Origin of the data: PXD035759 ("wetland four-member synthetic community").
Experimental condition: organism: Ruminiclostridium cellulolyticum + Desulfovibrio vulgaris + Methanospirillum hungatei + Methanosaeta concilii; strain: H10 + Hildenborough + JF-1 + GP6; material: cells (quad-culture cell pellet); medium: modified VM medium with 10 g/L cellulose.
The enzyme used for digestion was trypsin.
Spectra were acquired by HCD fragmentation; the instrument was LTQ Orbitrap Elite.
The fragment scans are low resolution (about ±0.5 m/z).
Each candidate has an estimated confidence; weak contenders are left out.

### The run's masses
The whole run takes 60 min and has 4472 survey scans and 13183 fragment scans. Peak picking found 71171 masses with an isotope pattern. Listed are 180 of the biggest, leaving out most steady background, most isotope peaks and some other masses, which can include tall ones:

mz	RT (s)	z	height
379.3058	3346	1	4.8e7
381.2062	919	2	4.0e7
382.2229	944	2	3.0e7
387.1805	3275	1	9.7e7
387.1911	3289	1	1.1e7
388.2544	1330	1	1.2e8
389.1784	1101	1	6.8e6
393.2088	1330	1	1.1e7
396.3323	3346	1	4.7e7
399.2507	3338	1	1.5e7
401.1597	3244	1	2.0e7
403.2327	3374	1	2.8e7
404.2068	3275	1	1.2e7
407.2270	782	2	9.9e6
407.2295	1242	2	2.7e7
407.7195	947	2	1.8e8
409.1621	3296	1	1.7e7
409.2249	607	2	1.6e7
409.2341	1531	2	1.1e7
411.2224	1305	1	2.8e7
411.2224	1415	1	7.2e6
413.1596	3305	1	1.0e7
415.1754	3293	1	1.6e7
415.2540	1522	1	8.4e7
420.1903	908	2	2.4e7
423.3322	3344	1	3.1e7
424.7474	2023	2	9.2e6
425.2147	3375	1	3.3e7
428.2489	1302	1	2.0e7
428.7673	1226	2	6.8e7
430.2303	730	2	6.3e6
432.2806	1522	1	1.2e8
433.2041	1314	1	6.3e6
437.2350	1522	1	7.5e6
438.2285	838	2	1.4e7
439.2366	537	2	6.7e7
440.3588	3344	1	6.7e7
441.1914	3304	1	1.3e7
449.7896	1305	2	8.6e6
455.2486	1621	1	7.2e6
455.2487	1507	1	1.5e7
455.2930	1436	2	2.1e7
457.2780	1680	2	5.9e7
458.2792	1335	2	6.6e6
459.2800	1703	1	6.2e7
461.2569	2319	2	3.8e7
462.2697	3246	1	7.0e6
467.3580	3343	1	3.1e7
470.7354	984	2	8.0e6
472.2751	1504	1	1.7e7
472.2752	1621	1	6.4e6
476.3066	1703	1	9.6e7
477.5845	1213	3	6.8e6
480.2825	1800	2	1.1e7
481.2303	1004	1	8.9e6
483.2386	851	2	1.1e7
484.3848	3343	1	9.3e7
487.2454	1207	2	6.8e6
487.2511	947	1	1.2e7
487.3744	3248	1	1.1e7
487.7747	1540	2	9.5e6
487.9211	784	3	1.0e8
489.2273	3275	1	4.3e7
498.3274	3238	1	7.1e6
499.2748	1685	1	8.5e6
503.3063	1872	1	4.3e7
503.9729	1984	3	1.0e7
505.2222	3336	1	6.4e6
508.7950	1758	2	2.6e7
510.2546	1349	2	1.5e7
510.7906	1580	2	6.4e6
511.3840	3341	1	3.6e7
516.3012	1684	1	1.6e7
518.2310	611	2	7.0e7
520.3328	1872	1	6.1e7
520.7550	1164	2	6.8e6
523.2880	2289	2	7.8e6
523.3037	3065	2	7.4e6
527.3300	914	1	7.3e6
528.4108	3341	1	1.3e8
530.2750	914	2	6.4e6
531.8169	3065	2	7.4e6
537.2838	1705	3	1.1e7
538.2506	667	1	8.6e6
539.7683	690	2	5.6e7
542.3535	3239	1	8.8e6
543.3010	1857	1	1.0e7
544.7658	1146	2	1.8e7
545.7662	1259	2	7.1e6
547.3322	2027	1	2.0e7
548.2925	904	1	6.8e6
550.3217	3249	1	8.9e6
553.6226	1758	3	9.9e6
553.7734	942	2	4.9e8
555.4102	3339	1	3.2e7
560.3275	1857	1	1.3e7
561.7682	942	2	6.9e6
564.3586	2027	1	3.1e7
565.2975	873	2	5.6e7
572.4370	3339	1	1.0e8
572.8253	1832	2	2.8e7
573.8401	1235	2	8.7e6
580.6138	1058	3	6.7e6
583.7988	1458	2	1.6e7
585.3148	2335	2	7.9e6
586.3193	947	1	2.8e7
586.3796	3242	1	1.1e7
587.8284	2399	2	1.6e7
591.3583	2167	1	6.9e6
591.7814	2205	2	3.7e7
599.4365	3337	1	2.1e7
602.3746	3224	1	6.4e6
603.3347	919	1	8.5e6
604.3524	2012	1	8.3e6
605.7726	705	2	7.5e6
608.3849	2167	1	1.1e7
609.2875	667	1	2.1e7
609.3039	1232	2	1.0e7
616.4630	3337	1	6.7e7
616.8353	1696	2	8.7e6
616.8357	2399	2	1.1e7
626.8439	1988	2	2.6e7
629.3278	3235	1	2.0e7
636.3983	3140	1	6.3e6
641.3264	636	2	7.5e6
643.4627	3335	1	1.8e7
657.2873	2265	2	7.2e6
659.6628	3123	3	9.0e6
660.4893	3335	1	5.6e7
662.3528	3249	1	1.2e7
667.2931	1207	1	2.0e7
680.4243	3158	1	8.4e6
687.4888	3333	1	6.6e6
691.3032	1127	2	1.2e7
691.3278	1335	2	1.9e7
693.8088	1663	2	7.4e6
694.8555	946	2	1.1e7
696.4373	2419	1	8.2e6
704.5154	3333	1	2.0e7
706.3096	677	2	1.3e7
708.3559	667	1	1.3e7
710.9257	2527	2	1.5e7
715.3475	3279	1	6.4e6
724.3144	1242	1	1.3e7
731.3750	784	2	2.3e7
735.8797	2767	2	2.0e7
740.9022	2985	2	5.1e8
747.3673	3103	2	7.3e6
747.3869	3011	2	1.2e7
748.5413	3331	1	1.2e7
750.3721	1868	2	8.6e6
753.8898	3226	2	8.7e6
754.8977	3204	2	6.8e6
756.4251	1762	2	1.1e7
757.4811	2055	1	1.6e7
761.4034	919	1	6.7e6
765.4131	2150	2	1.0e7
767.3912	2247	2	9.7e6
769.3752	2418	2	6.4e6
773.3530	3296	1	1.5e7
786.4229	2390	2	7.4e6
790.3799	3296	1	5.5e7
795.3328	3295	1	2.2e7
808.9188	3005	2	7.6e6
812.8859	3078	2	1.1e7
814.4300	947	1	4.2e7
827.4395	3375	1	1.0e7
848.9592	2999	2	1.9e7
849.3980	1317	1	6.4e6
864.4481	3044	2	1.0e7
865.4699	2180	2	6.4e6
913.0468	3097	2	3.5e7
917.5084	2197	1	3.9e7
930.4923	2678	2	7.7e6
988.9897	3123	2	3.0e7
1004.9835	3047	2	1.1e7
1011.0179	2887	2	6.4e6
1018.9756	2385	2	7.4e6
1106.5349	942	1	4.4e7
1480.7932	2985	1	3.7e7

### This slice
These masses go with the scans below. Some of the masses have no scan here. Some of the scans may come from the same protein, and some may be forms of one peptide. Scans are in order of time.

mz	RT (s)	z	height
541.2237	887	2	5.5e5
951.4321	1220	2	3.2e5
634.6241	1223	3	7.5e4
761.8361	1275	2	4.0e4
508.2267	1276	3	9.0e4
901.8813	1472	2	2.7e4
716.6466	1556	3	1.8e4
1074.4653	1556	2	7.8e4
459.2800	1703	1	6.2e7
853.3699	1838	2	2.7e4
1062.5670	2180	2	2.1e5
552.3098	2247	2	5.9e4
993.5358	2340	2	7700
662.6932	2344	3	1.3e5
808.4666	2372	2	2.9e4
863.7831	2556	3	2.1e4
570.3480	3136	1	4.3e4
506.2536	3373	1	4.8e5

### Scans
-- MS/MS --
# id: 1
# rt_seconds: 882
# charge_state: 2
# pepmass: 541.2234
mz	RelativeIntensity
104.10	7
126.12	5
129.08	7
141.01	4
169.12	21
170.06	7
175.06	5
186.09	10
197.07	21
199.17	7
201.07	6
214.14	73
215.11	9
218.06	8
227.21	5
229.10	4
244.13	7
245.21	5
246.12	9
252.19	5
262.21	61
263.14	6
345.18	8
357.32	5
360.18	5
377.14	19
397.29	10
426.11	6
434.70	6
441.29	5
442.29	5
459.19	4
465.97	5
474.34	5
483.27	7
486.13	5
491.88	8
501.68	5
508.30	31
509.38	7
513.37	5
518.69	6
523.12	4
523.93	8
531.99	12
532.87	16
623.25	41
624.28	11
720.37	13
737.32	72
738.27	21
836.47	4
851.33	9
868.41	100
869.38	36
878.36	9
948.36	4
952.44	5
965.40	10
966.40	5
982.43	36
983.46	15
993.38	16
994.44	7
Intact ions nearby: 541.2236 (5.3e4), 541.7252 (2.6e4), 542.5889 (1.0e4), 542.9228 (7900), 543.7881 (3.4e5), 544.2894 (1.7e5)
Leading candidate: VNMNDMDSR
Confidence in the match: 0.99
From: Uncharacterized protein (Ccel_0254, B8I561)
Labelled peaks: 104.10: immonium M, 175.06: y1, 186.09: a2, 197.07: b2-NH3, 214.14: b2, 244.13: y2-H2O, 262.21: y2, 345.18: b3, 377.14: y3, 434.70: y7++, 441.29: b4-H2O, 442.29: b4-NH3, 459.19: b4, 491.88: y8++, 508.30: y4, 509.38: y4 isotope, 623.25: y5, 624.28: y5 isotope, 720.37: y6-NH3, 737.32: y6, 738.27: y6 isotope, 851.33: y7-NH3, 868.41: y7, 869.38: y7 isotope, 965.40: y8-NH3, 966.40: y8-NH3 isotope, 982.43: y8, 983.46: y8 isotope

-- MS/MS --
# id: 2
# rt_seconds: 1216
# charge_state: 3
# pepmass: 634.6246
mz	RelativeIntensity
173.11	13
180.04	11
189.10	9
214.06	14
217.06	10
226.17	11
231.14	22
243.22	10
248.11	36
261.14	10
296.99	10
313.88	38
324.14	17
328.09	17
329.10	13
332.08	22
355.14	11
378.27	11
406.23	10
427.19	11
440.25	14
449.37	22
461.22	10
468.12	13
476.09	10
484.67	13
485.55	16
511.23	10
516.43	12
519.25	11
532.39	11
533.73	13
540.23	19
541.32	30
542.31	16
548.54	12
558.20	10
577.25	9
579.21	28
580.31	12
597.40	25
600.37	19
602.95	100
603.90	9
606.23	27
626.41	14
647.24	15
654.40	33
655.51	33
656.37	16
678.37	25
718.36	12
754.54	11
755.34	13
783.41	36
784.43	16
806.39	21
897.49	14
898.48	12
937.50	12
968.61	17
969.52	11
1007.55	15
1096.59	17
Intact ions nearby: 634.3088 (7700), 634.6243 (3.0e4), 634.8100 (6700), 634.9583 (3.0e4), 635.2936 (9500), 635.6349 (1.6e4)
Leading candidate: NGRVNIENAQNVDTEND
Confidence in the match: 0.99
From: Uncharacterized protein (Ccel_0254, B8I561)
Labelled peaks: 231.14: y2-NH3, 248.11: y2, 427.19: b4, 449.37: b8++, 461.22: y4-NH3, 541.32: b5, 626.41: a6, 654.40: b6, 655.51: b12++, 754.54: b14-H2O++, 783.41: b7, 784.43: b7 isotope, 806.39: y7, 897.49: b8, 968.61: b9, 969.52: b9 isotope, 1096.59: b10

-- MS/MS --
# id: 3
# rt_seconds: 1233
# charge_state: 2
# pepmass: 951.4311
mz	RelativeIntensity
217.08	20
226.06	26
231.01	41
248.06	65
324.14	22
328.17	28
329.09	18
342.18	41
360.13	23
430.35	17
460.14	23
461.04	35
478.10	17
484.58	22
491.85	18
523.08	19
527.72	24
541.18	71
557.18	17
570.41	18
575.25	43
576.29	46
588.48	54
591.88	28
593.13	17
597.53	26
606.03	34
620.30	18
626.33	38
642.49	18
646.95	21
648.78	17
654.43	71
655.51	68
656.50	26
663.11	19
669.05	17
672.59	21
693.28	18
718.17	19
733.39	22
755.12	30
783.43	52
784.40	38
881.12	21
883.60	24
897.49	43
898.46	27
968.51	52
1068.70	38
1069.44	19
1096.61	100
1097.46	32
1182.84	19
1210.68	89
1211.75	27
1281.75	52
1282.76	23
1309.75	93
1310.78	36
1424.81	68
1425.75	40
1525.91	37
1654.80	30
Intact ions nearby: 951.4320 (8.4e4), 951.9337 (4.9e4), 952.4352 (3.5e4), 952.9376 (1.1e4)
The same neutral mass as scan 2, at another charge and at about the same time. Shared peaks include that scan's b6, b7, b8, b9, b10 and y2.
Leading candidate: NGRVNIENAQNVDTEND
Confidence in the match: 0.99
From: Uncharacterized protein (Ccel_0254, B8I561)
Labelled peaks: 248.06: y2, 328.17: b3, 360.13: y3-NH3, 460.14: y4-H2O, 478.10: y4, 575.25: y5-H2O, 593.13: y5, 606.03: b11++, 654.43: b6, 783.43: b7, 897.49: b8, 898.46: b8 isotope, 968.51: b9, 1096.61: b10, 1097.46: b10 isotope, 1210.68: b11, 1211.75: b11 isotope, 1309.75: b12, 1310.78: b12 isotope, 1424.81: b13, 1425.75: b13 isotope, 1525.91: b14, 1654.80: b15

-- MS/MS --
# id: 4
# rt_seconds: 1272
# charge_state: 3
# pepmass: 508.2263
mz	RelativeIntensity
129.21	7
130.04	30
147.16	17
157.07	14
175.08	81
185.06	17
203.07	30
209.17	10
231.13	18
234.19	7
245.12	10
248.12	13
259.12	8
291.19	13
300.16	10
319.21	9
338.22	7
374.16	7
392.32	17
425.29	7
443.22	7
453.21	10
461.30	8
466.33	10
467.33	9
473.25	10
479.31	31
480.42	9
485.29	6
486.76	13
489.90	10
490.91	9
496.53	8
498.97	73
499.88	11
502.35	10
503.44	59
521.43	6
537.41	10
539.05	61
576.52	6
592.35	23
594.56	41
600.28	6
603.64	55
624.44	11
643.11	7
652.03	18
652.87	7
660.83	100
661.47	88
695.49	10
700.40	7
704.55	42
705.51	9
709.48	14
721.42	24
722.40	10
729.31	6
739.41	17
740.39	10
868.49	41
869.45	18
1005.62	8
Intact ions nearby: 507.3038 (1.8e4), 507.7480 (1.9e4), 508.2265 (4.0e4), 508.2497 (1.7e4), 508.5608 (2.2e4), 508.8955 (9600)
Leading candidate: DSDEAHFELSTGSK
Confidence in the match: 0.99
From: Flagellar M-ring protein FliF (Ccel_2051, B8I3Q4)
Labelled peaks: 129.21: y1-H2O, 147.16: y1, 175.08: a2, 185.06: b2-H2O, 203.07: b2, 234.19: y2, 291.19: y3, 300.16: b3-H2O, 374.16: y4-H2O, 392.32: y4, 461.30: y5-H2O, 466.33: b8++, 479.31: y5, 480.42: y5 isotope, 502.35: precursor-H2O+++, 503.44: y9++, 539.05: y10++, 592.35: y6, 603.64: y11++, 652.03: y12-H2O++, 660.83: y12++, 695.49: y13-H2O++, 704.55: y13++, 721.42: y7, 722.40: y7 isotope, 868.49: y8, 869.45: y8 isotope, 1005.62: y9

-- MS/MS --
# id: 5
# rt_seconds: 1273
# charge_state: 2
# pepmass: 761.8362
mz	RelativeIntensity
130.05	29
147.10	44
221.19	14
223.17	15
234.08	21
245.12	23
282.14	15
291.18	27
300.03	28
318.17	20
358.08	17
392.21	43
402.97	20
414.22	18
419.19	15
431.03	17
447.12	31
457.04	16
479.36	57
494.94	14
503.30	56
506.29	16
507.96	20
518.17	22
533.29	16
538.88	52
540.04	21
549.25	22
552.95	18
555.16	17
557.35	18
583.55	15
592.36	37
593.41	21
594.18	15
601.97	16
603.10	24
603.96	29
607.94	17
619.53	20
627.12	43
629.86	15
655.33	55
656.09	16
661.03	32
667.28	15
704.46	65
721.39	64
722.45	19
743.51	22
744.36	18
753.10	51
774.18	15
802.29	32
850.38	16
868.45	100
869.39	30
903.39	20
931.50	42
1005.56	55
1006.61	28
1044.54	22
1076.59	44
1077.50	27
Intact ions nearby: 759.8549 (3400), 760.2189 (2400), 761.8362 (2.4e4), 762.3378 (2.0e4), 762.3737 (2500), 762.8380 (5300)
Same neutral mass as scan 4, at another charge and at about the same time. Shared peaks include that scan's y6, y7, y8, y9, y9++, y10++, y12++ and y13++.
Leading candidate: DSDEAHFELSTGSK
Confidence in the match: 0.99
From: Flagellar M-ring protein FliF (Ccel_2051, B8I3Q4)
Labelled peaks: 147.10: y1, 234.08: y2, 291.18: y3, 300.03: b3-H2O, 318.17: b3, 392.21: y4, 419.19: a4, 447.12: b4, 479.36: y5, 503.30: y9++, 518.17: b5, 538.88: y10++, 592.36: y6, 655.33: b6, 661.03: y12++, 704.46: y13++, 721.39: y7, 722.45: y7 isotope, 753.10: precursor-H2O++, 802.29: b7, 868.45: y8, 869.39: y8 isotope, 903.39: a8, 931.50: b8, 1005.56: y9, 1006.61: y9 isotope, 1044.54: b9, 1076.59: y10, 1077.50: y10 isotope

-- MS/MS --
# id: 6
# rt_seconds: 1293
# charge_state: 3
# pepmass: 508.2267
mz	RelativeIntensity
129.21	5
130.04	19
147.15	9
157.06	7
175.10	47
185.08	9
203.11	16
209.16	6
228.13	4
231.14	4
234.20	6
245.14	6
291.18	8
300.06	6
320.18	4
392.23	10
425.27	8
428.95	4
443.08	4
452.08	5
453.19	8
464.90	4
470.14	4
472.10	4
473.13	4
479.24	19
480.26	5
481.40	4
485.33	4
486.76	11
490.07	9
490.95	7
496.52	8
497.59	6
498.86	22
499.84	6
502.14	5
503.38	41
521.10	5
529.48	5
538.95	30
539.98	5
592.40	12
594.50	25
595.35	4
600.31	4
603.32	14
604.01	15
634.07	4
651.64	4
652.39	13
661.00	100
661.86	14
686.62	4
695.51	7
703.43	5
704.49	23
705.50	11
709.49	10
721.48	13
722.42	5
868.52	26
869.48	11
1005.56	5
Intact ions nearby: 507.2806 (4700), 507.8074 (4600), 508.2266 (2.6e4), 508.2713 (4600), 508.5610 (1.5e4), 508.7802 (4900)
Same neutral mass as scan 5, in a different charge state and at about the same time. The peaks in common include scan 5's y6, y7, y8, y9, y9++, y10++, y12++ and y13++.
Leading candidate: DSDEAHFELSTGSK
Confidence in the match: 0.99
From: Flagellar M-ring protein FliF (Ccel_2051, B8I3Q4)
Labelled peaks: 129.21: y1-H2O, 130.04: y1-NH3, 147.15: y1, 175.10: a2, 185.08: b2-H2O, 203.11: b2, 234.20: y2, 291.18: y3, 392.23: y4, 479.24: y5, 480.26: y5 isotope, 503.38: y9++, 538.95: y10++, 592.40: y6, 594.50: y11-H2O++, 603.32: y11++, 661.00: y12++, 703.43: y7-H2O, 704.49: y13++, 721.48: y7, 722.42: y7 isotope, 868.52: y8, 869.48: y8 isotope, 1005.56: y9

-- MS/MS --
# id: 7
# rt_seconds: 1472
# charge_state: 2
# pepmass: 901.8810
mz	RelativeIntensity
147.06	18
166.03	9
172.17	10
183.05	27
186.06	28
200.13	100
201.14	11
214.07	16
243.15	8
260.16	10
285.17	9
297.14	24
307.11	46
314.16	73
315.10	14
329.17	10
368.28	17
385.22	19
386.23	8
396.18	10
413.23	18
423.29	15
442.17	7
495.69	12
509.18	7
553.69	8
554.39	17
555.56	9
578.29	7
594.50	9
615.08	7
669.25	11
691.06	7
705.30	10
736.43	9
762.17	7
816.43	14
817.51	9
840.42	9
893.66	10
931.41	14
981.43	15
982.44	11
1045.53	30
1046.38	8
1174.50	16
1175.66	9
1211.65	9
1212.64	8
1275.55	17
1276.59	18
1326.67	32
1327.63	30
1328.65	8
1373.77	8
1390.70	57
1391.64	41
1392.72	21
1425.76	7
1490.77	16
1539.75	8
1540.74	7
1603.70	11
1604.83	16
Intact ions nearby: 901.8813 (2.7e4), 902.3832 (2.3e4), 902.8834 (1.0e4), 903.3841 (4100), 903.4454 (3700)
Leading candidate: AQNVDTENDM[Oxidation]DMYLK
Confidence in the match: 0.98
From: Uncharacterized protein (Ccel_0254, B8I561)
Labelled peaks: 147.06: y1, 172.17: a2, 183.05: b2-NH3, 200.13: b2, 243.15: y2-NH3, 260.16: y2, 297.14: b3-NH3, 314.16: b3, 385.22: a4, 396.18: b4-NH3, 413.23: b4, 423.29: y3, 554.39: y4, 669.25: y5, 736.43: y12-H2O++, 816.43: y6, 817.51: y6 isotope, 931.41: y7, 1045.53: y8, 1046.38: y8 isotope, 1174.50: y9, 1175.66: y9 isotope, 1275.55: y10, 1390.70: y11, 1391.64: y11 isotope, 1603.70: y13

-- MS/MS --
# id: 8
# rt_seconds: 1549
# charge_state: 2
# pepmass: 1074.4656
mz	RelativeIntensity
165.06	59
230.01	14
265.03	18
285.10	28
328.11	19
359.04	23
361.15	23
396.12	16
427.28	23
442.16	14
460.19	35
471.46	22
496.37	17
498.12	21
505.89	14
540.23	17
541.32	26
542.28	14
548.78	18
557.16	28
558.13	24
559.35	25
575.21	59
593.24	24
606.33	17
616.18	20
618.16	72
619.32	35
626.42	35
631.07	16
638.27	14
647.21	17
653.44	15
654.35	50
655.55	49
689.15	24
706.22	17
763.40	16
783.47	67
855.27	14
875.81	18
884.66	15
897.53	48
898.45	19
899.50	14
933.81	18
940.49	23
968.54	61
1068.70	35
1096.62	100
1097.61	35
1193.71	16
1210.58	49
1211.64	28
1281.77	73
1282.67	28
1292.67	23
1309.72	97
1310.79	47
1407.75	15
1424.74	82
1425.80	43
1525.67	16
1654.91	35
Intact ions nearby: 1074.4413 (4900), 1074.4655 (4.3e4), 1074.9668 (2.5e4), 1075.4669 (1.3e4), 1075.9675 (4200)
Compared with scan 2, this peptide measures about 246.06 Da heavier. Shared peaks include scan 2's b4, b5, b6, b7, b8, b9 and b10.
Leading candidate: NGRVNIENAQNVDTENDMD
Confidence in the match: 0.99
From: Uncharacterized protein (Ccel_0254, B8I561)
Labelled peaks: 265.03: y2, 328.11: b3, 427.28: b4, 541.32: b5, 626.42: a6, 654.35: b6, 706.22: y6-H2O, 763.40: b14++, 783.47: b7, 897.53: b8, 898.45: b8 isotope, 968.54: b9, 1096.62: b10, 1097.61: b10 isotope, 1193.71: b11-NH3, 1210.58: b11, 1211.64: b11 isotope, 1292.67: b12-NH3, 1309.72: b12, 1310.79: b12 isotope, 1407.75: b13-NH3, 1424.74: b13, 1425.80: b13 isotope, 1525.67: b14, 1654.91: b15

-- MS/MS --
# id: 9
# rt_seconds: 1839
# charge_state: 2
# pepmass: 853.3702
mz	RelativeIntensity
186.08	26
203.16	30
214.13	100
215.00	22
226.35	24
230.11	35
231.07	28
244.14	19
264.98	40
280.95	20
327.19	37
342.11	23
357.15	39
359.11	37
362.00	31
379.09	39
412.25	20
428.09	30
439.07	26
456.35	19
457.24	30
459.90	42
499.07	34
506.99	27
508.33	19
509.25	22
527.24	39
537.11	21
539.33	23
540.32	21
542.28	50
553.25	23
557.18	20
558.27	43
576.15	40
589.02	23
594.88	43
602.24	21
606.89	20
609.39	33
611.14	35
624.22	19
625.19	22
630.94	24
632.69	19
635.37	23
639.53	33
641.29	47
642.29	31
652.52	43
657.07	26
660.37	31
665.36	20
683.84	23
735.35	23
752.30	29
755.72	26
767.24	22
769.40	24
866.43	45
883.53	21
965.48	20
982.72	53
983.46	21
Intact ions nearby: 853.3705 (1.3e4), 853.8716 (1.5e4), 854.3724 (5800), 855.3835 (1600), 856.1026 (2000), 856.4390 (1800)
Leading candidate: VNIENAQNVDTENDM
Confidence in the match: 0.99
From: Uncharacterized protein (Ccel_0254, B8I561)
Labelled peaks: 186.08: a2, 214.13: b2, 264.98: y2, 327.19: b3, 379.09: y3, 456.35: b4, 542.28: a5, 553.25: b5-NH3, 609.39: y5, 624.22: b6-NH3, 641.29: b6, 752.30: b7-NH3, 769.40: b7, 883.53: b8, 965.48: b9-NH3

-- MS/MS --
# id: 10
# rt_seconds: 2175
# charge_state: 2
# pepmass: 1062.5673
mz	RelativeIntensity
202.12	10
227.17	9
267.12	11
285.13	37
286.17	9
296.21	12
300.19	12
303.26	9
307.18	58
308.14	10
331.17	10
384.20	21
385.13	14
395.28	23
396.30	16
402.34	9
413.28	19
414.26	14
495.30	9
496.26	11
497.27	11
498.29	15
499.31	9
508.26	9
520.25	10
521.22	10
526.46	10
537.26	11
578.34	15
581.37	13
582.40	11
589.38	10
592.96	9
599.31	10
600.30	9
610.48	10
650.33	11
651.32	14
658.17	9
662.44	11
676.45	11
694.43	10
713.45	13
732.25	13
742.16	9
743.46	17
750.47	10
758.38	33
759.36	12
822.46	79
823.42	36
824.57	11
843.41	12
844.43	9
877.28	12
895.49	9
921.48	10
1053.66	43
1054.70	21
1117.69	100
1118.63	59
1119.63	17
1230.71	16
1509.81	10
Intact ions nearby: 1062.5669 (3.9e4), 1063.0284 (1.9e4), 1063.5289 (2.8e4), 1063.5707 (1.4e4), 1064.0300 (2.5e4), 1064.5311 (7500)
Leading candidate: no reliable match

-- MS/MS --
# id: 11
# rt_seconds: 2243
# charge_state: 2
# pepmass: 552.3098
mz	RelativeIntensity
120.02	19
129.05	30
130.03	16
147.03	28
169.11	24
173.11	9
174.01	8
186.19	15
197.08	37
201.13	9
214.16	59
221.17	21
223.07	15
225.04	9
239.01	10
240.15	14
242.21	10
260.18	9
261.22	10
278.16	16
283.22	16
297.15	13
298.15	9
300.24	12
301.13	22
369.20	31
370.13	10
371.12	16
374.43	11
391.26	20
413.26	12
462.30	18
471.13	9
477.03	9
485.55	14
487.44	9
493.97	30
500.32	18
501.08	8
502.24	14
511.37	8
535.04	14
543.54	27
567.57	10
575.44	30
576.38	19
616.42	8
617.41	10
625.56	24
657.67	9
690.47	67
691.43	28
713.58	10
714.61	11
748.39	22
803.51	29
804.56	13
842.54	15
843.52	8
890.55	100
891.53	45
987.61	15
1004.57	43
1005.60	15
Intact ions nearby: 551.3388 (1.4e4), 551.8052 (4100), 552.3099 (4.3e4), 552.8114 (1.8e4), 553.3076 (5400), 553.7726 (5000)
Leading candidate: VNSLDLALMK
Confidence in the match: 0.99
From: cellulase (Ccel_1809, B8I316)
Labelled peaks: 129.05: y1-H2O, 147.03: y1, 186.19: a2, 197.08: b2-NH3, 214.16: b2, 260.18: y2-H2O, 278.16: y2, 283.22: b3-H2O, 301.13: b3, 391.26: y3, 462.30: y4, 511.37: b5-H2O, 543.54: precursor-H2O++, 575.44: y5, 690.47: y6, 691.43: y6 isotope, 803.51: y7, 804.56: y7 isotope, 890.55: y8, 891.53: y8 isotope, 1004.57: y9, 1005.60: y9 isotope

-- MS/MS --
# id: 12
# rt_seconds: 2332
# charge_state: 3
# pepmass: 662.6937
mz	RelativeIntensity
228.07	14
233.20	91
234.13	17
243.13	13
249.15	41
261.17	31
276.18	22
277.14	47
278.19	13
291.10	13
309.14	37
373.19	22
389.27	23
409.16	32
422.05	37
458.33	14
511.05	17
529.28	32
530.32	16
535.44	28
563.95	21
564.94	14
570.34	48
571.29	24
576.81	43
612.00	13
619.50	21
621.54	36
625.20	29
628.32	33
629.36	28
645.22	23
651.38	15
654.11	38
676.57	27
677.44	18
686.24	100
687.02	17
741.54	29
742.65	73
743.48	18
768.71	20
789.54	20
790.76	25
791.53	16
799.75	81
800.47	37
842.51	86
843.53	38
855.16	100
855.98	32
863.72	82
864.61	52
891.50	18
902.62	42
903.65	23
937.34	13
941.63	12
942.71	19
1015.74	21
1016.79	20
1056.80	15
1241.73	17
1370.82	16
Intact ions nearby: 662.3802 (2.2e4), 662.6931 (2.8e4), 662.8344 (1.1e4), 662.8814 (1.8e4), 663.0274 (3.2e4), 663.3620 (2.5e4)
Leading candidate: LFQNIEDANVTIVRPEK
Confidence in the match: 0.99
From: Flagellar M-ring protein FliF (Ccel_2051, B8I3Q4)
Labelled peaks: 233.20: a2, 243.13: b2-H2O, 261.17: b2, 276.18: y2, 373.19: y3, 389.27: b3, 529.28: y4, 563.95: y10++ or b10-H2O++, 621.54: y11++, 625.20: y16+++, 628.32: y5, 686.24: y12++, 741.54: y6, 742.65: y13++, 799.75: y14++, 842.51: y7, 843.53: y7 isotope, 863.72: y15++, 937.34: y16++, 941.63: y8, 1241.73: y11, 1370.82: y12

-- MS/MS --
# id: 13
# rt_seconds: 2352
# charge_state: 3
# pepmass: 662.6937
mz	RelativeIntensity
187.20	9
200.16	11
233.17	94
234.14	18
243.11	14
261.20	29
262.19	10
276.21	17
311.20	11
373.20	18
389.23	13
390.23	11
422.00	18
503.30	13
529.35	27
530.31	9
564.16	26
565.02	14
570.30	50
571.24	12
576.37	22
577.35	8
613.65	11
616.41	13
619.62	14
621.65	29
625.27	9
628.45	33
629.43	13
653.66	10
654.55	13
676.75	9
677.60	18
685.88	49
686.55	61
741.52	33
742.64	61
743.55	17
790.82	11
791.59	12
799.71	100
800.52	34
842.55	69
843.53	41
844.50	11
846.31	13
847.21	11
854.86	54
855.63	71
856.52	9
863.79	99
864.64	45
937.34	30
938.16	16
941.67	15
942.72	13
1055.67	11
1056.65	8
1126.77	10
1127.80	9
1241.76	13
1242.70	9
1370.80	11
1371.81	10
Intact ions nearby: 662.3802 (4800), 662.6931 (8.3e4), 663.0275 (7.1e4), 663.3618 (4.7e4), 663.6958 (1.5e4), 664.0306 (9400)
Same precursor as scan 12 and at about the same time. The peaks in common include that scan's y11++, y12, y12++, y13++, y14++, y15++, y16++ and y16+++.
Leading candidate: LFQNIEDANVTIVRPEK
Confidence in the match: 0.99
From: Flagellar M-ring protein FliF (Ccel_2051, B8I3Q4)
Labelled peaks: 187.20: y3++, 233.17: a2, 261.20: b2, 276.21: y2, 373.20: y3, 389.23: b3, 422.00: y7++, 503.30: b4, 529.35: y4, 530.31: y4 isotope, 564.16: y10++ or b10-H2O++, 616.41: b5, 621.65: y11++, 625.27: y16+++, 628.45: y5, 629.43: y5 isotope, 685.88: y12++, 741.52: y6, 742.64: y13++, 799.71: y14++, 842.55: y7, 843.53: y7 isotope, 863.79: y15++, 937.34: y16++, 941.67: y8, 1055.67: y9, 1056.65: y9 isotope, 1126.77: y10, 1127.80: y10 isotope, 1241.76: y11, 1242.70: y11 isotope, 1370.80: y12, 1371.81: y12 isotope

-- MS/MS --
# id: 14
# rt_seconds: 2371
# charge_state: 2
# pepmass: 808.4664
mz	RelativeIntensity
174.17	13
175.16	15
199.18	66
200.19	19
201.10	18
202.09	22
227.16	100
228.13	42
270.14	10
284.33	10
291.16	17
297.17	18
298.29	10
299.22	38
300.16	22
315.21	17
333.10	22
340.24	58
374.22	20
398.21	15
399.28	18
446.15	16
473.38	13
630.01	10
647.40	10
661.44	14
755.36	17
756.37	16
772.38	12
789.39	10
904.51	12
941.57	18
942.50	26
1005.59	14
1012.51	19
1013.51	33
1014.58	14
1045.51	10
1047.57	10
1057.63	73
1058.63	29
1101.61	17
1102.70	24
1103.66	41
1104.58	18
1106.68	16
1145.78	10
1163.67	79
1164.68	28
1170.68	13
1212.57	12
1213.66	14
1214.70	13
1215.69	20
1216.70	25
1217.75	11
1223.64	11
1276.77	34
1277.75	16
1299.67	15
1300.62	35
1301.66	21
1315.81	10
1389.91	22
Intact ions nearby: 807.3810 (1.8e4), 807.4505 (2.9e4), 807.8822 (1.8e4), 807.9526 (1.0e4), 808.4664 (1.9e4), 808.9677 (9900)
Leading candidate: IILLGTTDQSTVNIK
Confidence in the match: 0.99
From: cellulase (Ccel_1809, B8I316)
Labelled peaks: 199.18: a2, 227.16: b2, 340.24: b3, 374.22: y3, 473.38: y4, 661.44: y6, 772.38: y7-NH3, 789.39: y7, 904.51: y8, 1005.59: y9, 1106.68: y10, 1163.67: y11, 1164.68: y11 isotope, 1276.77: y12, 1277.75: y12 isotope, 1389.91: y13

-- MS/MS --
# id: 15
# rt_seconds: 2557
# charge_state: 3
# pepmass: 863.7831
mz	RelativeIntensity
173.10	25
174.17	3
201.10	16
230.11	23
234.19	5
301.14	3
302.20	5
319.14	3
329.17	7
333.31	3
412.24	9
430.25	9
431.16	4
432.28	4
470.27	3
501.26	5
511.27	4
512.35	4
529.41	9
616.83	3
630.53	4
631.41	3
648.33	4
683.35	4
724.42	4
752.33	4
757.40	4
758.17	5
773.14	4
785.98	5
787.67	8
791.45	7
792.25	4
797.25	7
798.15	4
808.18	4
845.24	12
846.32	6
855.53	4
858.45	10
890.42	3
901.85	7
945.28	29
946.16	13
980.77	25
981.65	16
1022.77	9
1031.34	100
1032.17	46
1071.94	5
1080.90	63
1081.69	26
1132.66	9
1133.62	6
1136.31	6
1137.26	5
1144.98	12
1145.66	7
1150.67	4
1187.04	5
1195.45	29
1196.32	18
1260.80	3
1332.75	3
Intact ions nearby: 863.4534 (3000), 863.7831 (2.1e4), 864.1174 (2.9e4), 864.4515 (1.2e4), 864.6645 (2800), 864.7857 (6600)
Leading candidate: SITQVTASLDEIAKGNANQSEVVSK
Confidence in the match: 0.99
From: Methyl-accepting chemotaxis sensory transducer (Ccel_0049, B8I3W0)
Labelled peaks: 173.10: a2, 201.10: b2, 234.19: y2, 302.20: b3, 333.31: y3, 412.24: b4-H2O, 430.25: b4, 432.28: y4, 511.27: b5-H2O, 512.35: b5-NH3, 529.41: b5, 648.33: y6, 683.35: b7-H2O, 787.67: y15++, 845.24: y16++, 890.42: y8, 945.28: y18++, 980.77: y19++, 1031.34: y20++, 1080.90: y21++, 1132.66: y11, 1133.62: y11 isotope, 1144.98: y22++, 1145.66: b11, 1195.45: y23++, 1260.80: y12

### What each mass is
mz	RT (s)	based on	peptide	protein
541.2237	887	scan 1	VNMNDMDSR	Uncharacterized protein (B8I561)
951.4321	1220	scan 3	NGRVNIENAQNVDTEND	Uncharacterized protein (B8I561)
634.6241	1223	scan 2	NGRVNIENAQNVDTEND	Uncharacterized protein (B8I561)
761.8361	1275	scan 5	DSDEAHFELSTGSK	Flagellar M-ring protein FliF (B8I3Q4)
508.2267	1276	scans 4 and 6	DSDEAHFELSTGSK	Flagellar M-ring protein FliF (B8I3Q4)
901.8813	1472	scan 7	AQNVDTENDM[Oxidation]DMYLK	Uncharacterized protein (B8I561)
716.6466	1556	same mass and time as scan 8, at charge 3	NGRVNIENAQNVDTENDMD	Uncharacterized protein (B8I561)
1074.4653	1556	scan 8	NGRVNIENAQNVDTENDMD	Uncharacterized protein (B8I561)
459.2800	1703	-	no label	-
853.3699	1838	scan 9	VNIENAQNVDTENDM	Uncharacterized protein (B8I561)
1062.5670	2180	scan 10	no label	-
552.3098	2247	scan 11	VNSLDLALMK	cellulase (B8I316)
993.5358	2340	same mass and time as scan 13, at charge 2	LFQNIEDANVTIVRPEK	Flagellar M-ring protein FliF (B8I3Q4)
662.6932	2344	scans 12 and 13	LFQNIEDANVTIVRPEK	Flagellar M-ring protein FliF (B8I3Q4)
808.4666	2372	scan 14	IILLGTTDQSTVNIK	cellulase (B8I316)
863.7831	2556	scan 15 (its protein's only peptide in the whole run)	SITQVTASLDEIAKGNANQSEVVSK	Methyl-accepting chemotaxis sensory transducer (B8I3W0) (rests on one peptide)
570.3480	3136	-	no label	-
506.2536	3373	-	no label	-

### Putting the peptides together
- Scans 1, 2, 3, 7, 8 and 9: 5 peptides of Uncharacterized protein (Ccel_0254, B8I561). These scans cover residues 298-320 and 328-336 of its 400 residues.
- Scans 4, 5, 6, 12 and 13: 2 peptides of Flagellar M-ring protein FliF (Ccel_2051, B8I3Q4). These scans cover residues 91-104 and 143-159 of its 523 residues.
- Scans 11 and 14: 2 peptides of cellulase (Ccel_1809, B8I316). These scans cover residues 71-85 and 95-104 of its 316 residues.